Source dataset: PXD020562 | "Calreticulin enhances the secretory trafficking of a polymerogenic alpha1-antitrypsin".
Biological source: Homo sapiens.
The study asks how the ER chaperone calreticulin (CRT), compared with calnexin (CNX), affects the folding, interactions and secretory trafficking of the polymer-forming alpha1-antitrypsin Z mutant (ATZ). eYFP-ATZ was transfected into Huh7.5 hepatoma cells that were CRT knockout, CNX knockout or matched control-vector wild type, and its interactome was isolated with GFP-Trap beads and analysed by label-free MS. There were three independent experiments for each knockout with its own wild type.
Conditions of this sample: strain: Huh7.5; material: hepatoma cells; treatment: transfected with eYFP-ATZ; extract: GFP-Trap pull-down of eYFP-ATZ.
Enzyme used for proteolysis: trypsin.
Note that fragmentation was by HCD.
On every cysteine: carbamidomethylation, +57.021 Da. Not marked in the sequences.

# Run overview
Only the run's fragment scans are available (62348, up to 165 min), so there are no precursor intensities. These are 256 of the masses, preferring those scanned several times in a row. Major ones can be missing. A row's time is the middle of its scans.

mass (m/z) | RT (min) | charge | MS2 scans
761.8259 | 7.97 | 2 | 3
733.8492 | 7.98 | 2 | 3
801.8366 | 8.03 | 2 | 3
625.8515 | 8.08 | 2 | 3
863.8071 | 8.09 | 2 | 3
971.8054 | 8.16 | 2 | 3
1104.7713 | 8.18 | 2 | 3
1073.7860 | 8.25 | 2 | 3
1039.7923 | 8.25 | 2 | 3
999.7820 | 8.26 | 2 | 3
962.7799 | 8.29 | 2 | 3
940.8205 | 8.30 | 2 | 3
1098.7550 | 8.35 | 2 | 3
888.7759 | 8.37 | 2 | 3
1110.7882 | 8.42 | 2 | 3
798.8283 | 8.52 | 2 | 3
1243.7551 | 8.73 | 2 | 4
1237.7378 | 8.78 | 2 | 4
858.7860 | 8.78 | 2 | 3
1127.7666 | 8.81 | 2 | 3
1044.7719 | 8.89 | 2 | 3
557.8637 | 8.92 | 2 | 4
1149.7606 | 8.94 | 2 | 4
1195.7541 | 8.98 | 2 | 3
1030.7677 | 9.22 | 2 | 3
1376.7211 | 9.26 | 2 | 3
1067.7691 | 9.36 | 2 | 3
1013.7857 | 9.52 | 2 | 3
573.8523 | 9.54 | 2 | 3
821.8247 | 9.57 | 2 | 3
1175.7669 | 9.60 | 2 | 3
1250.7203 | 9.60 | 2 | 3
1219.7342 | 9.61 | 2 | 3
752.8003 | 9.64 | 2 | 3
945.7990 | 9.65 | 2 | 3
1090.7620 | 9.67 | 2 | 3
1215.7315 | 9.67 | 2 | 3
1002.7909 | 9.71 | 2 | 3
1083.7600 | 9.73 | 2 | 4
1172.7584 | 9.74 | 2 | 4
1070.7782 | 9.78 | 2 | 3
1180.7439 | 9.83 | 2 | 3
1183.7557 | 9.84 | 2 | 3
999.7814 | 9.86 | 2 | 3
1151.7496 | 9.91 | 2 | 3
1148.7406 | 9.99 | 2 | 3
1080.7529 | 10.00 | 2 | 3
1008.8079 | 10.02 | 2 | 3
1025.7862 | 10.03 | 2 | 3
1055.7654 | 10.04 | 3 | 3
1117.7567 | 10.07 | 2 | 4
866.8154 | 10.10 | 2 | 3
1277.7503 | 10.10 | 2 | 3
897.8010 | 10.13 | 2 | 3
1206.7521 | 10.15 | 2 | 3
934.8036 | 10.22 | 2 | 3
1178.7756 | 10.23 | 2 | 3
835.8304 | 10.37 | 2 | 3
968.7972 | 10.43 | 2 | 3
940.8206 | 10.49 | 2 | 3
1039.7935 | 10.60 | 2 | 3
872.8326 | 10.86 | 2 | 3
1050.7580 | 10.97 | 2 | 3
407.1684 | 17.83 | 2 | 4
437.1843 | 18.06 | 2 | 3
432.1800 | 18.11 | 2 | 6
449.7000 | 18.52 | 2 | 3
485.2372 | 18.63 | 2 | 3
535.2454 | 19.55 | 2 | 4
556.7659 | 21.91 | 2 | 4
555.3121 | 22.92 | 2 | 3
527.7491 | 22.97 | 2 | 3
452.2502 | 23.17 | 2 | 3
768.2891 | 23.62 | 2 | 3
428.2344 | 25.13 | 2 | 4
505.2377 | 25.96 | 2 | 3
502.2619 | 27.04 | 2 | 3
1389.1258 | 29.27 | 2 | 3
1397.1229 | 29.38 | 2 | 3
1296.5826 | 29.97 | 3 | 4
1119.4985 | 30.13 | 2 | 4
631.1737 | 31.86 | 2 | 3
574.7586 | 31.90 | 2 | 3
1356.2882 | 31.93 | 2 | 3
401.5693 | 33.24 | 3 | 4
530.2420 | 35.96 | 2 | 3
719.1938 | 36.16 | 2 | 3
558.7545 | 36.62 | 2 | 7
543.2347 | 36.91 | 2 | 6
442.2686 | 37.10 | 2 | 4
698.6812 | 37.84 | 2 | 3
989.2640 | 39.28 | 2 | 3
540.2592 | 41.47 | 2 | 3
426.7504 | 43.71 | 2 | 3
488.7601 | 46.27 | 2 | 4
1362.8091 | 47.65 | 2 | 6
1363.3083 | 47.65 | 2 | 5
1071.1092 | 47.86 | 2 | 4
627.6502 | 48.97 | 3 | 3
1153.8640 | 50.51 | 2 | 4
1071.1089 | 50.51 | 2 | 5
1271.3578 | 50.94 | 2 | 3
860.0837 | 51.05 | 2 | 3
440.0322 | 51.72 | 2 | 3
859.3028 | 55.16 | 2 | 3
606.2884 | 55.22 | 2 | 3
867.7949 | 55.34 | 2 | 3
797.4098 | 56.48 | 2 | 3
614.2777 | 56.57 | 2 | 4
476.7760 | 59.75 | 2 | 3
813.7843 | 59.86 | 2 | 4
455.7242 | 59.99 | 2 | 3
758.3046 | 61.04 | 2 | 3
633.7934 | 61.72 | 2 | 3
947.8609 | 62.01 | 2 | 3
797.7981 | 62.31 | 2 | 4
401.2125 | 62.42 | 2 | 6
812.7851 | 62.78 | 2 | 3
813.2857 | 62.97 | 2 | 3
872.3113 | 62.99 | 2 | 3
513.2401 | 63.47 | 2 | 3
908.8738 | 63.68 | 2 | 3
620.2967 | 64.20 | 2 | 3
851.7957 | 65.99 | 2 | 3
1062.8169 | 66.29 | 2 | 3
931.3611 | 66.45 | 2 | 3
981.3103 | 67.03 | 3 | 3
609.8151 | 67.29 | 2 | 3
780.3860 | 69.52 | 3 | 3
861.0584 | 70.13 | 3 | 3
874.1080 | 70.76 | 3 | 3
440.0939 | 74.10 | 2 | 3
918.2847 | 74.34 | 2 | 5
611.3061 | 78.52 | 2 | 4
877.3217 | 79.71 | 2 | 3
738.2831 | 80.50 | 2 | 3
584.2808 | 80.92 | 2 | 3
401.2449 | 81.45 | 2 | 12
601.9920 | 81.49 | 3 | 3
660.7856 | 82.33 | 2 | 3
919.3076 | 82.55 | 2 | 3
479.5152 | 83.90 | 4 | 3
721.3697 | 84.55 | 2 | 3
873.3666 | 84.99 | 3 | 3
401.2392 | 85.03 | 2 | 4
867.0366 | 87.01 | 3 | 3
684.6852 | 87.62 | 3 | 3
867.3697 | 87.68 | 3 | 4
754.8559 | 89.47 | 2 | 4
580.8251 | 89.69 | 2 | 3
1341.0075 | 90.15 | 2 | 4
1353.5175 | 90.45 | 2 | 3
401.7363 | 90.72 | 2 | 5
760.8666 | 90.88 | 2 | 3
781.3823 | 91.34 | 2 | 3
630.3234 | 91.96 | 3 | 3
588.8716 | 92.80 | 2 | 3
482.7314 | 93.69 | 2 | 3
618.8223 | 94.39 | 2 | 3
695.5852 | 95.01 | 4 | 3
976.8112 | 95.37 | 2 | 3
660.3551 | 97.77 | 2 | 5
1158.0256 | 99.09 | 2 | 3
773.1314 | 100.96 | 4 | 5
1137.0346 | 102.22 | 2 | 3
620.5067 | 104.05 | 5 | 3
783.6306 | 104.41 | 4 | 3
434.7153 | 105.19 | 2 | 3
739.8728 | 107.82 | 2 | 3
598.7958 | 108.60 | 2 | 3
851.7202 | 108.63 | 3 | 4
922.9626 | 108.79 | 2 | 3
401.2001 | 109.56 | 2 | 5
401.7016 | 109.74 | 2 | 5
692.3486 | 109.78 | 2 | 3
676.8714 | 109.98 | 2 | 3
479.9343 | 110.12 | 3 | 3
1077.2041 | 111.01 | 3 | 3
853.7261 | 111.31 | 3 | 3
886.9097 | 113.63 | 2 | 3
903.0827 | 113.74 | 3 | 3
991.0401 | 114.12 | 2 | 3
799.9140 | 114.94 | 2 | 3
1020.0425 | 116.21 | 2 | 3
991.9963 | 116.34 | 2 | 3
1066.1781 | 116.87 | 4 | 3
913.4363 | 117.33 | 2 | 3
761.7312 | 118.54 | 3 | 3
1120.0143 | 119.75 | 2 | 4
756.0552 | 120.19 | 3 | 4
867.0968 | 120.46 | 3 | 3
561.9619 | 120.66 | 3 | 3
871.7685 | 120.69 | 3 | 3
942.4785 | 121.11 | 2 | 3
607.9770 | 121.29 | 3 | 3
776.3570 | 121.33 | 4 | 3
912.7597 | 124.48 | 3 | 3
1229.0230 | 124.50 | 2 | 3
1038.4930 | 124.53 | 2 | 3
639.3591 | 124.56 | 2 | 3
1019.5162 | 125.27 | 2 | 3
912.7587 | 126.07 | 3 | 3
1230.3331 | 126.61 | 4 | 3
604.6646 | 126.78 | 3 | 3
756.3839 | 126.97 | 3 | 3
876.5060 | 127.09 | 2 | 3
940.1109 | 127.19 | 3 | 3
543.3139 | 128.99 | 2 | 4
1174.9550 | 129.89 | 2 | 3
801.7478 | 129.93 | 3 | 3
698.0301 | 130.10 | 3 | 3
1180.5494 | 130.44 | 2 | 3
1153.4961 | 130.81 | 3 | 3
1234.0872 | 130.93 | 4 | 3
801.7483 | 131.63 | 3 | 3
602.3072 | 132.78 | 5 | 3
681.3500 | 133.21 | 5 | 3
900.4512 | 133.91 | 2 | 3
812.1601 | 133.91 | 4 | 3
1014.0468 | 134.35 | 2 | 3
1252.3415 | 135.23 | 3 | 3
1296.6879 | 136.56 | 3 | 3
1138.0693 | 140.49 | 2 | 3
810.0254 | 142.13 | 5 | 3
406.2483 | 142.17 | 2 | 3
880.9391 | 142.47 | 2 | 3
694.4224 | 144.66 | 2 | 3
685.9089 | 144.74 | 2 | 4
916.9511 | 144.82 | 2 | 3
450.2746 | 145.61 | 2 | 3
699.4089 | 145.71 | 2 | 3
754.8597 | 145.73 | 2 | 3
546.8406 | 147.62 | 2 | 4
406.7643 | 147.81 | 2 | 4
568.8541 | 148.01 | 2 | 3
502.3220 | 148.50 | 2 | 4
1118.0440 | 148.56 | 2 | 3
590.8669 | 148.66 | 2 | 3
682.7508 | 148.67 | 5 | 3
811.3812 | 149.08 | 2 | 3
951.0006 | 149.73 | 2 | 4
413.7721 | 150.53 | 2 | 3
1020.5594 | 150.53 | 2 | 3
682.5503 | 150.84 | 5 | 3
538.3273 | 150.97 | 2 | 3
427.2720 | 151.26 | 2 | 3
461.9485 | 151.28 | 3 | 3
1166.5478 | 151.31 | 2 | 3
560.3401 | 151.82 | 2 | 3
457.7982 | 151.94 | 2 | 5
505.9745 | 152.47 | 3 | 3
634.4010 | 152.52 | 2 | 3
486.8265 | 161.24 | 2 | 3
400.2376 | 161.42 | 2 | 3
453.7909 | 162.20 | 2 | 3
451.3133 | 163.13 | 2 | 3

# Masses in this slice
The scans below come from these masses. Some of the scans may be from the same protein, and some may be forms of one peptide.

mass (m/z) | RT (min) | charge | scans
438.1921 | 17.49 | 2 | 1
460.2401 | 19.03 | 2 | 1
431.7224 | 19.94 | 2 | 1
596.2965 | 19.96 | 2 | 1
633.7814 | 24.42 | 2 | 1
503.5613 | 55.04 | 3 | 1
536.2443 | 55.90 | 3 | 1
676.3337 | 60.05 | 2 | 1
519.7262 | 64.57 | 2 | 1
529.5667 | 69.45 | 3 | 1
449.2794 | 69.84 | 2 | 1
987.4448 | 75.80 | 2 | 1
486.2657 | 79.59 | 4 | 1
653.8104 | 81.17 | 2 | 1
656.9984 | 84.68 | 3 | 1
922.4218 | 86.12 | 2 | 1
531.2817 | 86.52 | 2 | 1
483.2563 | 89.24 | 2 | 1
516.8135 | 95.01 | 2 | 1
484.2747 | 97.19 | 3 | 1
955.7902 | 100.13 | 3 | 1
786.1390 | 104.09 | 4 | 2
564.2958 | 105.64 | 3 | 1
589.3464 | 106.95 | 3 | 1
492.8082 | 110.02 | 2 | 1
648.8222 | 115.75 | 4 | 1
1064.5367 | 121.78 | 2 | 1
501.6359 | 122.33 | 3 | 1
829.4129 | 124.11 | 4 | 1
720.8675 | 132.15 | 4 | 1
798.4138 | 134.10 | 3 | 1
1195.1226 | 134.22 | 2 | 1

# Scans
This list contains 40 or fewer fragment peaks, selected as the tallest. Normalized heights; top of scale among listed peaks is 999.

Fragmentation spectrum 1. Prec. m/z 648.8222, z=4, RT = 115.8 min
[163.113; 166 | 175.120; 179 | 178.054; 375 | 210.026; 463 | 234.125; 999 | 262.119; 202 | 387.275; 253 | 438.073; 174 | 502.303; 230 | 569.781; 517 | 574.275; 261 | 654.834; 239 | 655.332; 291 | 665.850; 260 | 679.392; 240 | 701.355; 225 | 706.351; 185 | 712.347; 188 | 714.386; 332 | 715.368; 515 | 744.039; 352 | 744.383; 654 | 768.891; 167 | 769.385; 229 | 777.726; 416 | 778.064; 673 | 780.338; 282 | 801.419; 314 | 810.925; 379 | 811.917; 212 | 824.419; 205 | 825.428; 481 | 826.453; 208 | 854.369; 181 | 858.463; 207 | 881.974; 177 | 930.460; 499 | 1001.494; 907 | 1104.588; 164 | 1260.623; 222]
Assignments: 234.125 = a2, 1001.494 = y9, 778.064 = y22^3 isotope, 569.781 = y10^2, 930.460 = y8, 825.428 = y15^2, 777.726 = y22^3, 744.039 = y21^3, 714.386 = y6, 801.419 = y7, 655.332 = y12^2 isotope, 387.275 = y3, 654.834 = y12^2, 502.303 = y4, 262.119 = b2, 712.347 = y13^2, 175.120 = y1, 881.974 = y16^2, 768.891 = y14^2
First choice: NFTSAGDHIIIDGLHAESPDDLVR
Confidence in the match: near certain, 99%

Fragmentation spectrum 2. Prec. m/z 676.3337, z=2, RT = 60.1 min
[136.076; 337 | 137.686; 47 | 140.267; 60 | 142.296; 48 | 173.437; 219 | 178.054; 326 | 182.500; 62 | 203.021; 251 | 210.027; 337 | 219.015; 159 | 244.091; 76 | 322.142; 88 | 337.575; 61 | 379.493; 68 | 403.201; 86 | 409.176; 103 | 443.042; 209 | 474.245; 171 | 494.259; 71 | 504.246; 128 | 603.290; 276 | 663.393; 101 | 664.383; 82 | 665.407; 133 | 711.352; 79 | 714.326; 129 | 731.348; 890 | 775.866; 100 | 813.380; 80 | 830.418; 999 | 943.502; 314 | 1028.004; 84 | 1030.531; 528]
Assignments: 830.418 = y7, 731.348 = y6, 1030.531 = y9, 136.076 = immonium Y, 943.502 = y8, 603.290 = y5, 474.245 = y4, 714.326 = y6-NH3, 504.246 = b5-H2O, 409.176 = b4, 322.142 = b3
First choice: TGYSLVQENGQR
Confidence in the match: near certain, 99%

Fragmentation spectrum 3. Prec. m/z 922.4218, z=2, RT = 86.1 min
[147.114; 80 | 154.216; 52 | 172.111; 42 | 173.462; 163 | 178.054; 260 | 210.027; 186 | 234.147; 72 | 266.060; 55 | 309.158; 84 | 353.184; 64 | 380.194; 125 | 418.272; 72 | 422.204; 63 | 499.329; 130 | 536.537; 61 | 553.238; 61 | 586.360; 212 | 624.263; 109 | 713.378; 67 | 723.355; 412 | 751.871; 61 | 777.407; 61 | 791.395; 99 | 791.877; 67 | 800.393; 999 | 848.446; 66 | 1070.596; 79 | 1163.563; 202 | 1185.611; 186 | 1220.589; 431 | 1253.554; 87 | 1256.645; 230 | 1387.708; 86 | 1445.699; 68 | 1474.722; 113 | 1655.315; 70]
Assignments: 800.393 = y17^2, 1220.589 = y12, 723.355 = y15^2, 1163.563 = y11, 380.194 = int PGPGA, 624.263 = b7, 791.395 = y17-H2O^2, 309.158 = int PGPG, 147.114 = y1, 418.272 = y4, 234.147 = y2, 1445.699 = y15, 791.877 = y17-NH3^2, 848.446 = y8, 553.238 = b6, 751.871 = y16^2, 777.407 = y7
First choice: EDPGPGAGPSMAETEALSK
Confidence in the match: near certain, 99%
Probable second peptide in the scan: ELQSMADQEQVSPAAIK, 2+, precursor 922.96. Ions: 499.329 = y5, 586.360 = y6, 1070.596 = y10, 1185.611 = y11, 1474.722 = y14

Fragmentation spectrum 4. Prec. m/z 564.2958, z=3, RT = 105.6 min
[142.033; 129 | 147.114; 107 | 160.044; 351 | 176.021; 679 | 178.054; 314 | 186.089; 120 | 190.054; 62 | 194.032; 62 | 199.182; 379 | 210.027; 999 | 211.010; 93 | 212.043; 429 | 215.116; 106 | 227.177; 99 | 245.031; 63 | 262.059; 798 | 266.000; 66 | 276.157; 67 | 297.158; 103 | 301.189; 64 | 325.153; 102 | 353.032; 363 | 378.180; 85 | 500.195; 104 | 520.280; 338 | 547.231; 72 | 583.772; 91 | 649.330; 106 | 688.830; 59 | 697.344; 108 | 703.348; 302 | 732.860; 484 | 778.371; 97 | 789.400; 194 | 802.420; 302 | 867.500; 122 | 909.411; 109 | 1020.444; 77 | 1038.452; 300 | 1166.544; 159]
Assignments: 732.860 = y12^2, 199.182 = a2, 520.280 = y4, 1038.452 = y8, 789.400 = y13^2, 1166.544 = y9, 909.411 = y7, 697.344 = y11^2, 147.114 = y1, 649.330 = y5, 227.177 = b2, 778.371 = y6, 583.772 = y9^2, 1020.444 = y8-H2O, 276.157 = y2, 688.830 = y11-NH3^2
First choice: LLANLKEMEEPFEK
Confidence in the match: near certain, 99%

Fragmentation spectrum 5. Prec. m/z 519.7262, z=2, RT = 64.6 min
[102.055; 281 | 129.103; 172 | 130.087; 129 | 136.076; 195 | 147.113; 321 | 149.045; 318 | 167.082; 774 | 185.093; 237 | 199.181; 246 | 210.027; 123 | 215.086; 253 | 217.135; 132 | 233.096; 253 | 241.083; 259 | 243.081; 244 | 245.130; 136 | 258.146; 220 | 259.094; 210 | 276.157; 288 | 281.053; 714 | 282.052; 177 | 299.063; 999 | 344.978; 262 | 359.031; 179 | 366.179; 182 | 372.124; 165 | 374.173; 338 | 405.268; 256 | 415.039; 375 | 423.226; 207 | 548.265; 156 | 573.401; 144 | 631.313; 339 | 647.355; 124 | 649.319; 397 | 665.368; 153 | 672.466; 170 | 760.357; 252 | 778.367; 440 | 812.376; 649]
Compared with scan 4, the neutral mass is about 652.43 Da lighter. Recurring here: scan 4's y1, y2, y5 and y6.
Assignments: 778.367 = y6, 649.319 = y5, 631.313 = y5-H2O, 374.173 = int EPF, 147.113 = y1, 276.157 = y2, 102.055 = a1, 233.096 = a2, 760.357 = y6-H2O, 243.081 = b2-H2O, 258.146 = y2-H2O, 423.226 = y3, 129.103 = y1-H2O, 372.124 = b3-H2O, 130.087 = y1-NH3
First choice: EMEEPFEK
Confidence in the match: near certain, 99%

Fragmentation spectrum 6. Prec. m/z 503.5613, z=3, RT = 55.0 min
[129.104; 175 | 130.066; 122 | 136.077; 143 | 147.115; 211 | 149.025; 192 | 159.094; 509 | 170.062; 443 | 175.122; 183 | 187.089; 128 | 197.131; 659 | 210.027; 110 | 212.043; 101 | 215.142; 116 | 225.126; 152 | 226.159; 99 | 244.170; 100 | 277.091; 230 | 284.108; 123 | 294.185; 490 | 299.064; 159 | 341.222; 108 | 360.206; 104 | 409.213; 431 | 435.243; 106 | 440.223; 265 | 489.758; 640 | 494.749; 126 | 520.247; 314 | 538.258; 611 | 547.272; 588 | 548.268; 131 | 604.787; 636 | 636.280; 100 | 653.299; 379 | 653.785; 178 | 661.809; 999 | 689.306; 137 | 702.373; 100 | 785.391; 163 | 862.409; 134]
Assignments: 661.809 = y10^2, 489.758 = y7^2, 604.787 = y9^2, 547.272 = y8^2, 159.094 = immonium W, 653.299 = y10-NH3^2, 440.223 = y6^2, 175.122 = y1, 136.077 = immonium Y, 862.409 = y6-NH3, 284.108 = b2-NH3, 435.243 = y3, 360.206 = y5^2, 702.373 = y5-NH3
First choice: WNDDVCQRPYR
Confidence in the match: near certain, 99%

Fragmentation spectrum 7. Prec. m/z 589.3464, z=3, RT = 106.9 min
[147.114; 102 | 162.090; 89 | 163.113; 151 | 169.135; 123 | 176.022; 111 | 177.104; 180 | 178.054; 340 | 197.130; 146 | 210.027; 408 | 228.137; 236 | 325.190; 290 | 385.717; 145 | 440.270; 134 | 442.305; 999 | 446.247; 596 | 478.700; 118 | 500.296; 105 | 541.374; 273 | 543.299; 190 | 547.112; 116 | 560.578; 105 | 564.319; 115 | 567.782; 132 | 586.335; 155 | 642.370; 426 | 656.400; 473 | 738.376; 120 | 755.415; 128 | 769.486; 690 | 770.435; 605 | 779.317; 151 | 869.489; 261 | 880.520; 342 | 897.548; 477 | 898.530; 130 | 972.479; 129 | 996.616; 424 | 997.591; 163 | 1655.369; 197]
Assignments: 442.305 = y4, 769.486 = y7, 770.435 = b7, 446.247 = b4, 897.548 = y8, 656.400 = y6, 642.370 = b6, 996.616 = y9, 880.520 = y8-NH3, 325.190 = int PVQ, 541.374 = y5, 869.489 = b8, 228.137 = int VQ, 543.299 = b5, 197.130 = int VP, 385.717 = b7^2, 440.270 = y8-H2O^2, 169.135 = int VP-CO, 147.114 = y1
First choice: KSMVPVQVQLDVPVVK
Confidence in the match: near certain, 99%

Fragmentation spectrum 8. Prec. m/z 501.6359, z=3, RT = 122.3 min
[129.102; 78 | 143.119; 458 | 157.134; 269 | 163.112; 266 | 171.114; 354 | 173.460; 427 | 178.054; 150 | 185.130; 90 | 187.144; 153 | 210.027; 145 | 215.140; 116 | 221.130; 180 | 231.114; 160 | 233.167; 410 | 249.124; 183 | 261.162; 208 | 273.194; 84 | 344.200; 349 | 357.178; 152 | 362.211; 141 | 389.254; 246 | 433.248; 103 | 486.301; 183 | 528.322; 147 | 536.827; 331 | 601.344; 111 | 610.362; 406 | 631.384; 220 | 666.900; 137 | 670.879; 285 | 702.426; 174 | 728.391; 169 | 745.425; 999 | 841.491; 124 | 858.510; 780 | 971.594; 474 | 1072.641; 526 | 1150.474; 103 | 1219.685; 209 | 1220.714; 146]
Assignments: 745.425 = y6, 858.510 = y7, 1072.641 = y9, 971.594 = y8, 143.119 = a2, 233.167 = int IF-CO, 610.362 = y10^2, 171.114 = b2, 344.200 = int IFT-H2O, 536.827 = y9^2, 157.134 = int AI-CO, 389.254 = y3, 631.384 = y5, 261.162 = int IF, 249.124 = int FT, 486.301 = y8^2, 221.130 = int FT-CO, 702.426 = y12^2, 728.391 = y6-NH3, 231.114 = int FT-H2O, 187.144 = int TL-CO, 357.178 = int INE, 362.211 = int IFT, 666.900 = y11^2, 841.491 = y7-NH3, 215.140 = int TL, 433.248 = int AIFT, 185.130 = int AI, 129.102 = y1-H2O
First choice: VAIFTLINEINKK
Confidence in the match: near certain, 99%

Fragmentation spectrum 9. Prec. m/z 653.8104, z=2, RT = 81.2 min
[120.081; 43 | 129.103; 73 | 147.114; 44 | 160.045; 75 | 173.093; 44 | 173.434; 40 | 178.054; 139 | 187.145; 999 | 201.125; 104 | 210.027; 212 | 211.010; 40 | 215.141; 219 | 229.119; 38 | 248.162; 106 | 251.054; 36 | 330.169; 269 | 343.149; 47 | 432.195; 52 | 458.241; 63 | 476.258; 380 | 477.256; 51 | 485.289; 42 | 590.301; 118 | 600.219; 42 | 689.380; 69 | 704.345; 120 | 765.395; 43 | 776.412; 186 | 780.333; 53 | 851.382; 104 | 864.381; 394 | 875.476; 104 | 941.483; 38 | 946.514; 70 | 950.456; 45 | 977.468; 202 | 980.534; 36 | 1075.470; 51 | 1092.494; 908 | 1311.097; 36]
Assignments: 187.145 = a2, 1092.494 = y9, 864.381 = y7, 476.258 = y4, 330.169 = b3, 215.141 = b2, 977.468 = y8, 704.345 = y6, 590.301 = y5, 248.162 = y2, 201.125 = int ID-CO, 129.103 = y1-H2O, 1075.470 = y9-NH3, 343.149 = int NPM, 147.114 = y1, 229.119 = int ID
First choice: TIDLCNNPMTK
Confidence in the match: near certain, 99%

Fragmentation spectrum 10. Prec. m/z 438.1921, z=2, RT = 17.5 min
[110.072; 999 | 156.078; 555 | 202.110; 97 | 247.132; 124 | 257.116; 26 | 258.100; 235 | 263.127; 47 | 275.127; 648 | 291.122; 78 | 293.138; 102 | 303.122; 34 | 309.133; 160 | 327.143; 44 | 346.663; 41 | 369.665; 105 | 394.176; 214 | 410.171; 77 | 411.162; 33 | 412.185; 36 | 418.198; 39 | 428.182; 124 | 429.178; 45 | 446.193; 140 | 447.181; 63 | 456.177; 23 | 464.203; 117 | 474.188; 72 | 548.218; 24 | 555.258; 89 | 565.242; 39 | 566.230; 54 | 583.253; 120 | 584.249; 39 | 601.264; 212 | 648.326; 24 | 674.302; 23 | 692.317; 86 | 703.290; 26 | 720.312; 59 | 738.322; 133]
Assignments: -
First choice: unidentified

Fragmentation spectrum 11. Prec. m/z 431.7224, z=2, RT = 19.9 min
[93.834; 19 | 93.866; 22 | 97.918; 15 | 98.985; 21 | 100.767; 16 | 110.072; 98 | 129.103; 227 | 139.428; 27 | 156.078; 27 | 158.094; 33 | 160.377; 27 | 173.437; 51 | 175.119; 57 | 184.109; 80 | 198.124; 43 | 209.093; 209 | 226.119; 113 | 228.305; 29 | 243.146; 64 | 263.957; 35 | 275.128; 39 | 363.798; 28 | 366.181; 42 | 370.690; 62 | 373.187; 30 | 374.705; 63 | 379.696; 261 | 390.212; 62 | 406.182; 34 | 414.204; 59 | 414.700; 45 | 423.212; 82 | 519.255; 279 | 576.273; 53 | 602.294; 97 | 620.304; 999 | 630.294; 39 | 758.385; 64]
Assignments: 620.304 = y5, 519.255 = y4, 226.119 = b2-NH3, 602.294 = y5-H2O, 423.212 = parent-NH3^2, 243.146 = b2, 374.705 = y6^2, 390.212 = y3, 175.119 = y1, 158.094 = y1-NH3, 373.187 = y3-NH3
First choice: NKTENTR
Confidence in the match: near certain, 98%

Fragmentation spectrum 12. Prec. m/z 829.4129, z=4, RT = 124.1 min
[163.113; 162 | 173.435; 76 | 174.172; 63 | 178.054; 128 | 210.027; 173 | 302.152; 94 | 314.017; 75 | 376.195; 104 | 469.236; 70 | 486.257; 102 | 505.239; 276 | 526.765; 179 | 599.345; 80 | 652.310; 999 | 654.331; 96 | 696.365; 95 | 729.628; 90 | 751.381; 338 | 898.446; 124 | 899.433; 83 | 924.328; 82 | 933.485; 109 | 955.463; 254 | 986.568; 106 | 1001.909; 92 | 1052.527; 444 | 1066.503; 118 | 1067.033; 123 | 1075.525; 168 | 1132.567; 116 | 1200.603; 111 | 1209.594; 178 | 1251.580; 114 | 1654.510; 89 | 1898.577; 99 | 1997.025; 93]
Assignments: 652.310 = y5, 1052.527 = y9, 751.381 = y6, 505.239 = y4, 955.463 = y8, 526.765 = y9^2, 1075.525 = b20^2, 898.446 = y7, 1067.033 = b20-NH3^2, 1066.503 = b20-H2O^2, 1251.580 = b12, 1200.603 = b23-NH3^2, 376.195 = y3, 486.257 = int LKED, 302.152 = int PGF, 469.236 = y8-H2O^2
First choice: EGEIAIHNSDGQQATILKEDLPGFVFESNR
Confidence in the match: very likely, 90%

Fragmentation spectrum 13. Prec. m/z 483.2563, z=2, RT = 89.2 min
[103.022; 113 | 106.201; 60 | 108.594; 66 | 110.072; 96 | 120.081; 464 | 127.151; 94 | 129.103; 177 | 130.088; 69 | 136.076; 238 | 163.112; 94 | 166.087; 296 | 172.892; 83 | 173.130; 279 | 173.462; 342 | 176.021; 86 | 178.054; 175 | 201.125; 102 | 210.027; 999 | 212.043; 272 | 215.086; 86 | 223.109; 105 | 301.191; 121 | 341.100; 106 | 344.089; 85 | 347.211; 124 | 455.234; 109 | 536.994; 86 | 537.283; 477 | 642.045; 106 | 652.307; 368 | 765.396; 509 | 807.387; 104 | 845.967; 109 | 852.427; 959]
Assignments: 852.427 = y7, 765.396 = y6, 537.283 = y4, 120.081 = immonium F, 652.307 = y5, 173.130 = a2, 201.125 = b2
First choice: ISLDFNTR
Confidence in the match: near certain, 98%

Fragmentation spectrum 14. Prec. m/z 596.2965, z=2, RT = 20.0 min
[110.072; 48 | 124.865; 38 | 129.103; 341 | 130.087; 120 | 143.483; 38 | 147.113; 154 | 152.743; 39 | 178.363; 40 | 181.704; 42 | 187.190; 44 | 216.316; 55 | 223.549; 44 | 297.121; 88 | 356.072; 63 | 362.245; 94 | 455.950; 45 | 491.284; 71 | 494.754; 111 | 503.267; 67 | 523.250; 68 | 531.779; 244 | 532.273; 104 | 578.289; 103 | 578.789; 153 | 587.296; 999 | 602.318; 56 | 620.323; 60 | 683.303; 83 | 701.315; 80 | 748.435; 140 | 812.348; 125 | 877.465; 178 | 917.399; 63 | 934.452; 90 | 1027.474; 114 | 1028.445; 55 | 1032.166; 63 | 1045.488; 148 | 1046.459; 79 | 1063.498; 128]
Assignments: 587.296 = parent-H2O^2, 129.103 = y1-H2O, 531.779 = y9^2, 877.465 = y7, 147.113 = y1, 1045.488 = b9, 748.435 = y6, 812.348 = b7-H2O, 130.087 = y1-NH3, 1027.474 = b9-H2O, 494.754 = y8-NH3^2, 362.245 = y3, 297.121 = b3-H2O, 683.303 = b6-H2O, 701.315 = b6, 491.284 = y4, 523.250 = b9^2, 503.267 = y8^2, 917.399 = b8, 620.323 = y5, 602.318 = y5-H2O, 1028.445 = b9-NH3
First choice: EGQEKEESKK
Confidence in the match: near certain, 99%

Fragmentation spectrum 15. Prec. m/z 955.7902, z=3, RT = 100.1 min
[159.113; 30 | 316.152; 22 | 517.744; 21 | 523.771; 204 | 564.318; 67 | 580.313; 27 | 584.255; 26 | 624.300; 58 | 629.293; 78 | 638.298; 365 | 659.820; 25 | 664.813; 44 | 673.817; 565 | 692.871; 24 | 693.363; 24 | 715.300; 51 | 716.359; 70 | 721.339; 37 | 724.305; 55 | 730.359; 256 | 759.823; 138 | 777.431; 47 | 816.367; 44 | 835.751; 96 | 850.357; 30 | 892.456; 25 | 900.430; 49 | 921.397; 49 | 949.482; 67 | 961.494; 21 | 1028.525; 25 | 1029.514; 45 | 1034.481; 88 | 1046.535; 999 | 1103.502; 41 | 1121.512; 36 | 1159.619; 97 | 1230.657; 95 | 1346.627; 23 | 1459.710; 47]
Assignments: -
First choice: not identified

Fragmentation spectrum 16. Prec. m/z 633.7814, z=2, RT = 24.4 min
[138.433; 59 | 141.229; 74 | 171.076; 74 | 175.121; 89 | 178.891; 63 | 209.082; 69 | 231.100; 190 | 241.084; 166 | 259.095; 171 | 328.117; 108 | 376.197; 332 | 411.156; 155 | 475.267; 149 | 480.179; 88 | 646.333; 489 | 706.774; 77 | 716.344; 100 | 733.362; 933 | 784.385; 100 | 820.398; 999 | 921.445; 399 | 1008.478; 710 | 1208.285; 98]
Assignments: 820.398 = y8, 733.362 = y7, 1008.478 = y10, 646.333 = y6, 921.445 = y9, 376.197 = y3, 231.100 = a2, 259.095 = b2, 241.084 = b2-H2O, 475.267 = y4, 328.117 = b3-H2O, 716.344 = y7-NH3, 175.121 = y1
First choice: EESTSSGNVSNR
Confidence in the match: near certain, 99%

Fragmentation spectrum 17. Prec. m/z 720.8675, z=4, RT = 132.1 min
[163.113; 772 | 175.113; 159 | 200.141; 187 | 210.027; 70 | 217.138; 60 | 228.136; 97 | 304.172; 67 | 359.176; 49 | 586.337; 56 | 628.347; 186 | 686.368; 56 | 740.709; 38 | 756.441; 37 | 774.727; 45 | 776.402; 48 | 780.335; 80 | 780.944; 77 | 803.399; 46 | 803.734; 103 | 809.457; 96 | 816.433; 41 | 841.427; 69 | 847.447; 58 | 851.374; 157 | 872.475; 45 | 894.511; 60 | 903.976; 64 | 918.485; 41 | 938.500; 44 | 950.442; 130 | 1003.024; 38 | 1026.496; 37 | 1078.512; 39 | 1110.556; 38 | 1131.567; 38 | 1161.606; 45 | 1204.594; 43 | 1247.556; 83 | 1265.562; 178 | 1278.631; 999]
Assignments: 200.141 = a2, 628.347 = y6, 803.734 = y21^3 isotope, 228.136 = b2, 359.176 = b3, 803.399 = y21^3, 872.475 = y15^2, 1204.594 = y21^2, 740.709 = y19^3, 1110.556 = y19^2, 756.441 = y7
First choice: NLMLSTSEEMIEKEFNNIKPGAVER isolated at M+1
Confidence in the match: very likely, 85%

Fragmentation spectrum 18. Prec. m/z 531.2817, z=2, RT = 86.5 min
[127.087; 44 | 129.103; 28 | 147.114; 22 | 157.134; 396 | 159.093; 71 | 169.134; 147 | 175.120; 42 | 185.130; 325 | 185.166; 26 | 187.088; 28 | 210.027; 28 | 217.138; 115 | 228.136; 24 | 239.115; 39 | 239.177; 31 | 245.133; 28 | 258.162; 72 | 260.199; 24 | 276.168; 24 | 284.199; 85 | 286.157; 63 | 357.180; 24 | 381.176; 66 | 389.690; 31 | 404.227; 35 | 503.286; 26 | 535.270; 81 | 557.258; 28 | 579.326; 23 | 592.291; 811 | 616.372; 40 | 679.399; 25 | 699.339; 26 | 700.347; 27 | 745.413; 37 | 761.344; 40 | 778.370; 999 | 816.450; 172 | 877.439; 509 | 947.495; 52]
Assignments: 778.370 = y6, 592.291 = y5, 877.439 = y7, 157.134 = a2, 185.130 = b2, 284.199 = b3, 535.270 = y4, 258.162 = int VW-CO, 159.093 = immonium W, 381.176 = y6-NH3^2, 286.157 = int VW, 175.120 = y1, 761.344 = y6-NH3, 404.227 = y3, 389.690 = y6^2, 276.168 = y2
First choice: AIVWGMQTR
Confidence in the match: near certain, 99%

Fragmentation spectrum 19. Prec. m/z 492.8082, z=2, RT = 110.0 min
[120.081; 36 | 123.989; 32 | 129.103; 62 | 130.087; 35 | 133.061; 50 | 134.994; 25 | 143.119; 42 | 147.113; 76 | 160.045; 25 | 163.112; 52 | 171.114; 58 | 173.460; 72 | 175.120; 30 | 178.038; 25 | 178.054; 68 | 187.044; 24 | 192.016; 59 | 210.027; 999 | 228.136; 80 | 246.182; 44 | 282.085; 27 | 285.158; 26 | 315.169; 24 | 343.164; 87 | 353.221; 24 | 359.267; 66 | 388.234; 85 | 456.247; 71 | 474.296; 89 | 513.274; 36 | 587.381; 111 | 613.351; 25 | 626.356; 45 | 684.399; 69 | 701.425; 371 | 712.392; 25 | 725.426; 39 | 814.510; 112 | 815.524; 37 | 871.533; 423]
Assignments: 871.533 = y8, 701.425 = y6, 814.510 = y7, 587.381 = y5, 343.164 = int LND, 228.136 = int LN, 147.113 = y1, 456.247 = int LNDI, 684.399 = y6-NH3, 359.267 = y3, 129.103 = y1-H2O, 171.114 = b2, 626.356 = b6, 246.182 = y2, 143.119 = a2, 513.274 = b5, 130.087 = y1-NH3, 285.158 = int GLN
First choice: LGLNDILVK
Confidence in the match: near certain, 99%

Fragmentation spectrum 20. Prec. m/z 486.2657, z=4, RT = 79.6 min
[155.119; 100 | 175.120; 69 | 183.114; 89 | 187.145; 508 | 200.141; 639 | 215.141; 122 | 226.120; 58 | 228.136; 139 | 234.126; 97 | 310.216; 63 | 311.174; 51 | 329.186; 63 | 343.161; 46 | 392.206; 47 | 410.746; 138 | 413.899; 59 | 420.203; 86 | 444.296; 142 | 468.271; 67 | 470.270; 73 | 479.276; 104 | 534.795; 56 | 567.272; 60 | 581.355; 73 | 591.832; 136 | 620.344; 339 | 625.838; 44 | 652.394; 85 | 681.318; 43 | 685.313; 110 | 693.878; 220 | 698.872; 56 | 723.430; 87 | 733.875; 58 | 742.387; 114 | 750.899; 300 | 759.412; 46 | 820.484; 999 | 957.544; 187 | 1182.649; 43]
Assignments: 820.484 = y8, 200.141 = a2, 187.145 = int IT-CO, 620.344 = y12^2, 750.899 = y14^2, 693.878 = y13^2, 957.544 = y9, 444.296 = y4, 228.136 = b2, 410.746 = y8^2, 591.832 = y11^2, 215.141 = int IT, 742.387 = b7-H2O, 479.276 = y9^2, 723.430 = y7, 420.203 = int GPQH, 652.394 = y6, 581.355 = y5, 175.120 = y1, 329.186 = b3, 413.899 = y12^3, 226.120 = int PQ, 534.795 = y10-NH3^2, 311.174 = b3-H2O, 1182.649 = y11
First choice: NITLNFGPQHPAAHGVLR
Confidence in the match: near certain, 99%

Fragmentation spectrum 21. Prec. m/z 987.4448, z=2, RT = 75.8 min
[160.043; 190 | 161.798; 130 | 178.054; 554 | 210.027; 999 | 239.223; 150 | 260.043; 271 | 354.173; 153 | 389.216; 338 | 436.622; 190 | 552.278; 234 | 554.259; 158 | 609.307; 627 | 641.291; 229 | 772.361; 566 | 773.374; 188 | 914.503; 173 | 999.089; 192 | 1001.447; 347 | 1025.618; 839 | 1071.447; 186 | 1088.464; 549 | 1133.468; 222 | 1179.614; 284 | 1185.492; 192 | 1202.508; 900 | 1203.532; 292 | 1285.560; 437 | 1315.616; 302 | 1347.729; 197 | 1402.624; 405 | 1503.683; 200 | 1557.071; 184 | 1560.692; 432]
Assignments: 609.307 = y6, 772.361 = y7, 1088.464 = y10, 1560.692 = y15, 1402.624 = y13, 1001.447 = y9, 389.216 = y4, 552.278 = y5, 641.291 = b8-H2O, 1503.683 = y14, 1185.492 = b13-NH3, 1071.447 = y10-NH3, 554.259 = b7-H2O
First choice: IGGDAGTSLNSNDYGYGGQK
Confidence in the match: near certain, 99%

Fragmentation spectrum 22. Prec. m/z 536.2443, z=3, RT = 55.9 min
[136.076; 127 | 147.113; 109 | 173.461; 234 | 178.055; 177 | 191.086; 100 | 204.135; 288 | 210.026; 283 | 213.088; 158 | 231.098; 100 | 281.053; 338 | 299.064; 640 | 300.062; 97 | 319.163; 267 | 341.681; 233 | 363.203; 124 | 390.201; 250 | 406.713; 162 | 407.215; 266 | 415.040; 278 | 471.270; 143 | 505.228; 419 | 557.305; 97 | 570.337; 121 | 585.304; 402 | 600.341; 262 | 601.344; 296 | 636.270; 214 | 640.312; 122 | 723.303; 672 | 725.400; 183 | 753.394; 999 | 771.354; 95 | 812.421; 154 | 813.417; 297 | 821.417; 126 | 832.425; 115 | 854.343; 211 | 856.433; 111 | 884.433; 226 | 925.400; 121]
Assignments: 753.394 = b7, 723.303 = y7, 505.228 = y5, 585.304 = b5, 204.135 = y2, 319.163 = y3, 390.201 = y4, 341.681 = b6^2, 884.433 = b8, 636.270 = y6, 854.343 = y8, 725.400 = a7, 856.433 = a8, 147.113 = y1, 557.305 = a5
First choice: LGREEPAMSMDAN[Deamidated]GK
Confidence in the match: near certain, 99%

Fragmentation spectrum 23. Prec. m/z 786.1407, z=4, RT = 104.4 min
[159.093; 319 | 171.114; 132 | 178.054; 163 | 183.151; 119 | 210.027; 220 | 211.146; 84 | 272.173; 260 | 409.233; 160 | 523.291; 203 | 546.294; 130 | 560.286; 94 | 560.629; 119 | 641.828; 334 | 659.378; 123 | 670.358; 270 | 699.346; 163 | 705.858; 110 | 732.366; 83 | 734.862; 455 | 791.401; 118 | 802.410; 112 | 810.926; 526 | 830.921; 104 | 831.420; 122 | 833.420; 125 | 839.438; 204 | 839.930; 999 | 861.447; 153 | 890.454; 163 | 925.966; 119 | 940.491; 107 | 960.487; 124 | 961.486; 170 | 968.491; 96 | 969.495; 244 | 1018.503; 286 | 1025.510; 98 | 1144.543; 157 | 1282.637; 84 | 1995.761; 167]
Assignments: 839.930 = b17^2, 159.093 = immonium W, 1018.503 = b21^2, 961.486 = b20^2, 890.454 = b18^2, 171.114 = b2, 831.420 = b17-NH3^2, 925.966 = b19^2, 940.491 = y7-H2O, 830.921 = b17-H2O^2, 968.491 = y16^2, 560.286 = b17^3
First choice: AVSRVGSHPEGGASWLSTAANFLSRSFYW isolated at M+1
Confidence in the match: very likely, 90%

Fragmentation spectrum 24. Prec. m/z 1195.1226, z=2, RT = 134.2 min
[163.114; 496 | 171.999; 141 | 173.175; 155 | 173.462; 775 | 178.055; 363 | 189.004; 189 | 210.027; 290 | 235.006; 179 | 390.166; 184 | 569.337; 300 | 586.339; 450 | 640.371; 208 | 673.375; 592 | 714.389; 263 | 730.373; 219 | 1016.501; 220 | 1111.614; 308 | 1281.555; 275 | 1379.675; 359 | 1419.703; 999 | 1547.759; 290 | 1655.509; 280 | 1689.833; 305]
Assignments: 1419.703 = y14, 673.375 = y6, 1689.833 = y18, 569.337 = b6-H2O, 1547.759 = y16
First choice: LSVSSLLAAGAPMSSSASVPNLSSR
Confidence in the match: toss-up, 60%

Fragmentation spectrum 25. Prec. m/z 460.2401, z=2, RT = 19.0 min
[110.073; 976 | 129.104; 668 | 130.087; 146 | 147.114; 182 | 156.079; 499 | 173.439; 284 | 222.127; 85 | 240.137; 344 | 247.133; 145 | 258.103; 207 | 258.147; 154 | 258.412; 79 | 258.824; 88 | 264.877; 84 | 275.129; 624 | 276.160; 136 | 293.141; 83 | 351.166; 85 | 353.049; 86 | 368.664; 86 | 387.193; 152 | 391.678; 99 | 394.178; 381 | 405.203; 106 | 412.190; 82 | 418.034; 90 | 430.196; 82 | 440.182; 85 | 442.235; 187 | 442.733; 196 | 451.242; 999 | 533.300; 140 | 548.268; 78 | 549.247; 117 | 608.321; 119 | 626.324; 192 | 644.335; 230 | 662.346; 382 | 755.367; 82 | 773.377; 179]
Assignments: 451.242 = parent-H2O^2, 129.104 = y1-H2O, 662.346 = y5, 240.137 = b2-H2O, 644.335 = b5, 626.324 = b5-H2O, 147.114 = y1, 773.377 = b6, 258.147 = b2, 387.193 = b3, 130.087 = y1-NH3, 533.300 = y4, 276.160 = y2, 405.203 = y3, 755.367 = b6-H2O
First choice: EKEKEEK
Confidence in the match: likely, 80%

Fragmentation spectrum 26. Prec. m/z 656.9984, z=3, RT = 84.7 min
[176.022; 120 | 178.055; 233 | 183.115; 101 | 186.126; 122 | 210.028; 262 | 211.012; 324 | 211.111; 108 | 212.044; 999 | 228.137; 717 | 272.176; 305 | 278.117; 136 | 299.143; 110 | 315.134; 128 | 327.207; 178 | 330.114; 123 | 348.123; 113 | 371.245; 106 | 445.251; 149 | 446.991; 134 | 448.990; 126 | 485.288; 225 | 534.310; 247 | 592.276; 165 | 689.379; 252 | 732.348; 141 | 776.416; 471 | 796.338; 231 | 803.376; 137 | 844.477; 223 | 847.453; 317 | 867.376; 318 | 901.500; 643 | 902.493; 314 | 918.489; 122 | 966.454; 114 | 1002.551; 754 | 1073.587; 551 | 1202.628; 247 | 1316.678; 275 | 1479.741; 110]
Assignments: 1002.551 = y8, 228.137 = b2, 901.500 = y7, 1073.587 = y9, 272.176 = y2, 1316.678 = y11, 534.310 = y4, 1202.628 = y10, 844.477 = y6, 327.207 = b3, 278.117 = int YN, 315.134 = int NEA, 186.126 = y3^2, 1479.741 = y12, 211.111 = b2-NH3, 371.245 = y3
First choice: INVYYNEATGNK[Crotonyl]YVPR
Confidence in the match: very likely, 90%

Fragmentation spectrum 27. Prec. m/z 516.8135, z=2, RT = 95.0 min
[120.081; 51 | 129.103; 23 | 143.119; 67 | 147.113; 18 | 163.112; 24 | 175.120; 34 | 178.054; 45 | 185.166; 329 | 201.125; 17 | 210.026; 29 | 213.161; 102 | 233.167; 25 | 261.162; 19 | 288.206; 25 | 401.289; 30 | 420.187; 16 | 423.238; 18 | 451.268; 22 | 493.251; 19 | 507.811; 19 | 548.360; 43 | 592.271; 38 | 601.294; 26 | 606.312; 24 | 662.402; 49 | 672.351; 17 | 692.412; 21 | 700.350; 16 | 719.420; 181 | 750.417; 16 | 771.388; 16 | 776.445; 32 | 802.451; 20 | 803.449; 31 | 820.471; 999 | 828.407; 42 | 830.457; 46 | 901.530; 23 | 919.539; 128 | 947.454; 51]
Assignments: 820.471 = y7, 185.166 = a2, 719.420 = y6, 919.539 = y8, 213.161 = b2, 120.081 = immonium F, 662.402 = y5, 548.360 = y4, 175.120 = y1, 803.449 = y7-NH3, 401.289 = y3, 233.167 = int FI-CO, 288.206 = y2, 901.530 = y8-H2O, 451.268 = y8-H2O^2, 261.162 = int FI, 507.811 = parent-H2O^2, 201.125 = int VT, 420.187 = int TGNF
First choice: IVTGNFILR
Confidence in the match: near certain, 99%

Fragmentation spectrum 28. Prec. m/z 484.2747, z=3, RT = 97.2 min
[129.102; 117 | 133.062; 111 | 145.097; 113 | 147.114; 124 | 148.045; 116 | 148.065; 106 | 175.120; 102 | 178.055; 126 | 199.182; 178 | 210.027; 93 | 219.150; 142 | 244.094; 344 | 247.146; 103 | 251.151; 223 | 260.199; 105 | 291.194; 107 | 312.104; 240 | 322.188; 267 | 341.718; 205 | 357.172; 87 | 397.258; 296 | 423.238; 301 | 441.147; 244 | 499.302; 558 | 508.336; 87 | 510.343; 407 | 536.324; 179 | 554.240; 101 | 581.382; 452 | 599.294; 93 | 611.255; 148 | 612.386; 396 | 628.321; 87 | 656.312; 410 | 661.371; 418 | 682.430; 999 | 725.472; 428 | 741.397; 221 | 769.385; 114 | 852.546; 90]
Assignments: 682.430 = y6, 581.382 = y5, 656.312 = b5, 510.343 = y4, 423.238 = int TALH, 397.258 = y3, 322.188 = int ALH, 341.718 = y6^2, 147.114 = y1, 129.102 = y1-H2O, 291.194 = y5^2, 260.199 = y2, 599.294 = b4, 852.546 = y8, 628.321 = a5
First choice: CK[Crotonyl]ELGITALHIK
Confidence in the match: very likely, 85%

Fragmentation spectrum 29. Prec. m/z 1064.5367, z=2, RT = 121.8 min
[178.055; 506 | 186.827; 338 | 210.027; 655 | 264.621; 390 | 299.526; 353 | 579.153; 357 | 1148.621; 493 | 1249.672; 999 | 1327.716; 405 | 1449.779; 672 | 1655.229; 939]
Assignments: 1249.672 = y12, 1449.779 = y14, 1148.621 = y11
First choice: YEDGTLSLTSTSDLQSGIIK
Confidence in the match: toss-up, 60%

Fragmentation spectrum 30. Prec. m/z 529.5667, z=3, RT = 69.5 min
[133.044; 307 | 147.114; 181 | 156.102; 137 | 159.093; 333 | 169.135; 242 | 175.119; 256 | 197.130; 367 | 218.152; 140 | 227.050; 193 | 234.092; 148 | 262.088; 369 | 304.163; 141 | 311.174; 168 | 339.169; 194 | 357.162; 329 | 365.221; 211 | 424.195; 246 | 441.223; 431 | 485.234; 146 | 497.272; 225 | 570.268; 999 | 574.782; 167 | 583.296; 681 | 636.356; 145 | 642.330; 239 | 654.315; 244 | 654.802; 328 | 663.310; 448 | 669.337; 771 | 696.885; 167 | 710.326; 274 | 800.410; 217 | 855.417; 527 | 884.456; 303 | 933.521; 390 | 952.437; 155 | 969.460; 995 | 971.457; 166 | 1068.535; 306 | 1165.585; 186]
Assignments: 570.268 = y4, 969.460 = y7, 669.337 = y5, 583.296 = y9^2, 855.417 = y6, 663.310 = y10^2, 441.223 = y3, 262.088 = b2, 197.130 = int PV, 159.093 = immonium W, 357.162 = int CPV, 654.802 = y10-NH3^2, 133.044 = immonium C(cam), 1068.535 = y8, 175.119 = y1, 424.195 = y3-NH3, 169.135 = int PV-CO, 1165.585 = y9, 311.174 = int PVN, 574.782 = y9-NH3^2, 952.437 = y7-NH3, 234.092 = a2, 485.234 = y7^2, 304.163 = y2
First choice: TCCPVNWVEHER
Confidence in the match: near certain, 99%

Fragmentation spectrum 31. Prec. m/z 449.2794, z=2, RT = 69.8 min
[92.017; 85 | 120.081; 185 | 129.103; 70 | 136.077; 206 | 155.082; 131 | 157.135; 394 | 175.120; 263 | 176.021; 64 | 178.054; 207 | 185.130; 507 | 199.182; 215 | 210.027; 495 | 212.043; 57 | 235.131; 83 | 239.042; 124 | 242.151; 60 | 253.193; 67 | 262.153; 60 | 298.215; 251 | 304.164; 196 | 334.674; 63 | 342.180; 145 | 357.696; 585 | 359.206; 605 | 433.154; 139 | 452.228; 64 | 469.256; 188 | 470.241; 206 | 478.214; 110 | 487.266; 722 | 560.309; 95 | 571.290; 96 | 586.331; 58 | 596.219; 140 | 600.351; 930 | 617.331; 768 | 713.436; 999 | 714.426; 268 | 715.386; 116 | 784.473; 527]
Assignments: 713.436 = y6, 600.351 = y5, 487.266 = y4, 359.206 = y3, 784.473 = y7, 185.130 = b2, 157.135 = a2, 175.120 = y1, 298.215 = b3, 470.241 = y4-NH3, 469.256 = y4-H2O, 342.180 = y3-NH3, 235.131 = y4-H2O^2, 262.153 = y2, 242.151 = int IQ
First choice: LALIQPSR
Confidence in the match: near certain, 99%

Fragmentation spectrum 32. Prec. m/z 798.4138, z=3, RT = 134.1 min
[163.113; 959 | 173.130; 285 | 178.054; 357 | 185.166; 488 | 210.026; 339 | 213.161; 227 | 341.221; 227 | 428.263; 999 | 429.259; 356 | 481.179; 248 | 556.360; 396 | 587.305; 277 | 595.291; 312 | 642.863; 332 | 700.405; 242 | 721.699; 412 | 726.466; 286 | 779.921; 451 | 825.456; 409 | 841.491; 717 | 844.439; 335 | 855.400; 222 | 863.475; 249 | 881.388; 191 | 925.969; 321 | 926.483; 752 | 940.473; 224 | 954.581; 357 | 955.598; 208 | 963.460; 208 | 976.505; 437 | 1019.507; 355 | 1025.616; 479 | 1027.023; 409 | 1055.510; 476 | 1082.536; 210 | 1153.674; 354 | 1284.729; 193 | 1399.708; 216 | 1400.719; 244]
Assignments: -
First choice: no confident match

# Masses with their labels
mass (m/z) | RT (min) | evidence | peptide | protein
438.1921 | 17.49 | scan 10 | no label | -
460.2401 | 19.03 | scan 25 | EKEKEEK (uncertain) | -
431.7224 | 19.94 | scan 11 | NKTENTR | FLG, a contaminant
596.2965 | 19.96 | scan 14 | EGQEKEESKK | PSMD7
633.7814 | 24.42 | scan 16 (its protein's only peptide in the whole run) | EESTSSGNVSNR | TCEA1 (rests on one peptide)
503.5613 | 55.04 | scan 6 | WNDDVCQRPYR | ASGR1
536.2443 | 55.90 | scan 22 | LGREEPAMSMDAN[Deamidated]GK | COPB2
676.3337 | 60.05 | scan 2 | TGYSLVQENGQR | A1CF
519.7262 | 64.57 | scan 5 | EMEEPFEK | ADSL
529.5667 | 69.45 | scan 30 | TCCPVNWVEHER | ASGR1
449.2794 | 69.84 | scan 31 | LALIQPSR | PSPH
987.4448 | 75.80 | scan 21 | IGGDAGTSLNSNDYGYGGQK | FUBP1
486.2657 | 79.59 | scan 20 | NITLNFGPQHPAAHGVLR | NDUFS2
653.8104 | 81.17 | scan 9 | TIDLCNNPMTK | UGGT1
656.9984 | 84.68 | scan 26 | INVYYNEATGNK[Crotonyl]YVPR | TUBB2B
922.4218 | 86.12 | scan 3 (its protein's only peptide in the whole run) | EDPGPGAGPSMAETEALSK | HTATIP2 (rests on one peptide)
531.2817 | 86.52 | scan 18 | AIVWGMQTR | ACLY
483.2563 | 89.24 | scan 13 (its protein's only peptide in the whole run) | ISLDFNTR | DGKK (rests on one peptide)
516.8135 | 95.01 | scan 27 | IVTGNFILR | FBXO22
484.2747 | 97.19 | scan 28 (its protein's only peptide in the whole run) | CK[Crotonyl]ELGITALHIK | RPS14 (rests on one peptide)
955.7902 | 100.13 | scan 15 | no label | -
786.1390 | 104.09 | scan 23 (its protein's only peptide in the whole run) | AVSRVGSHPEGGASWLSTAANFLSRSFYW isolated at M+1 | ARMC1 (rests on one peptide)
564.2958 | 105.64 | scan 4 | LLANLKEMEEPFEK | ADSL
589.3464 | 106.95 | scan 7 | KSMVPVQVQLDVPVVK | RCC1
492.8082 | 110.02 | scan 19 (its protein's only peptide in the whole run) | LGLNDILVK | STON2 (rests on one peptide)
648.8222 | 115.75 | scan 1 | NFTSAGDHIIIDGLHAESPDDLVR | MIPEP
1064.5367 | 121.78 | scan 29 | YEDGTLSLTSTSDLQSGIIK (uncertain) | APOB, if the peptide is right
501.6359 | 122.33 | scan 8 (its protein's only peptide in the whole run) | VAIFTLINEINKK | TRIM33 (rests on one peptide)
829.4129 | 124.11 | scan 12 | EGEIAIHNSDGQQATILKEDLPGFVFESNR | HECTD1
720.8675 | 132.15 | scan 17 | NLMLSTSEEMIEKEFNNIKPGAVER isolated at M+1 | A1CF
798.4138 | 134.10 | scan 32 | no label | -
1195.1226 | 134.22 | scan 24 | LSVSSLLAAGAPMSSSASVPNLSSR (uncertain) | HECTD1, if the peptide is right

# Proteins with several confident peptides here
- Scans 2 and 17: 2 peptides of APOBEC1 complementation factor (A1CF, Q9NQ94). These scans cover residues 27-38 and 237-261 of its 594 residues.
- Scans 4 and 5: 2 peptides of Adenylosuccinate lyase (ADSL, P30566). These scans cover residues 271-284 of its 484 residues.
- Scans 6 and 30: 2 peptides of Asialoglycoprotein receptor 1 (ASGR1, P07306). These scans cover residues 152-163 and 264-274 of its 291 residues.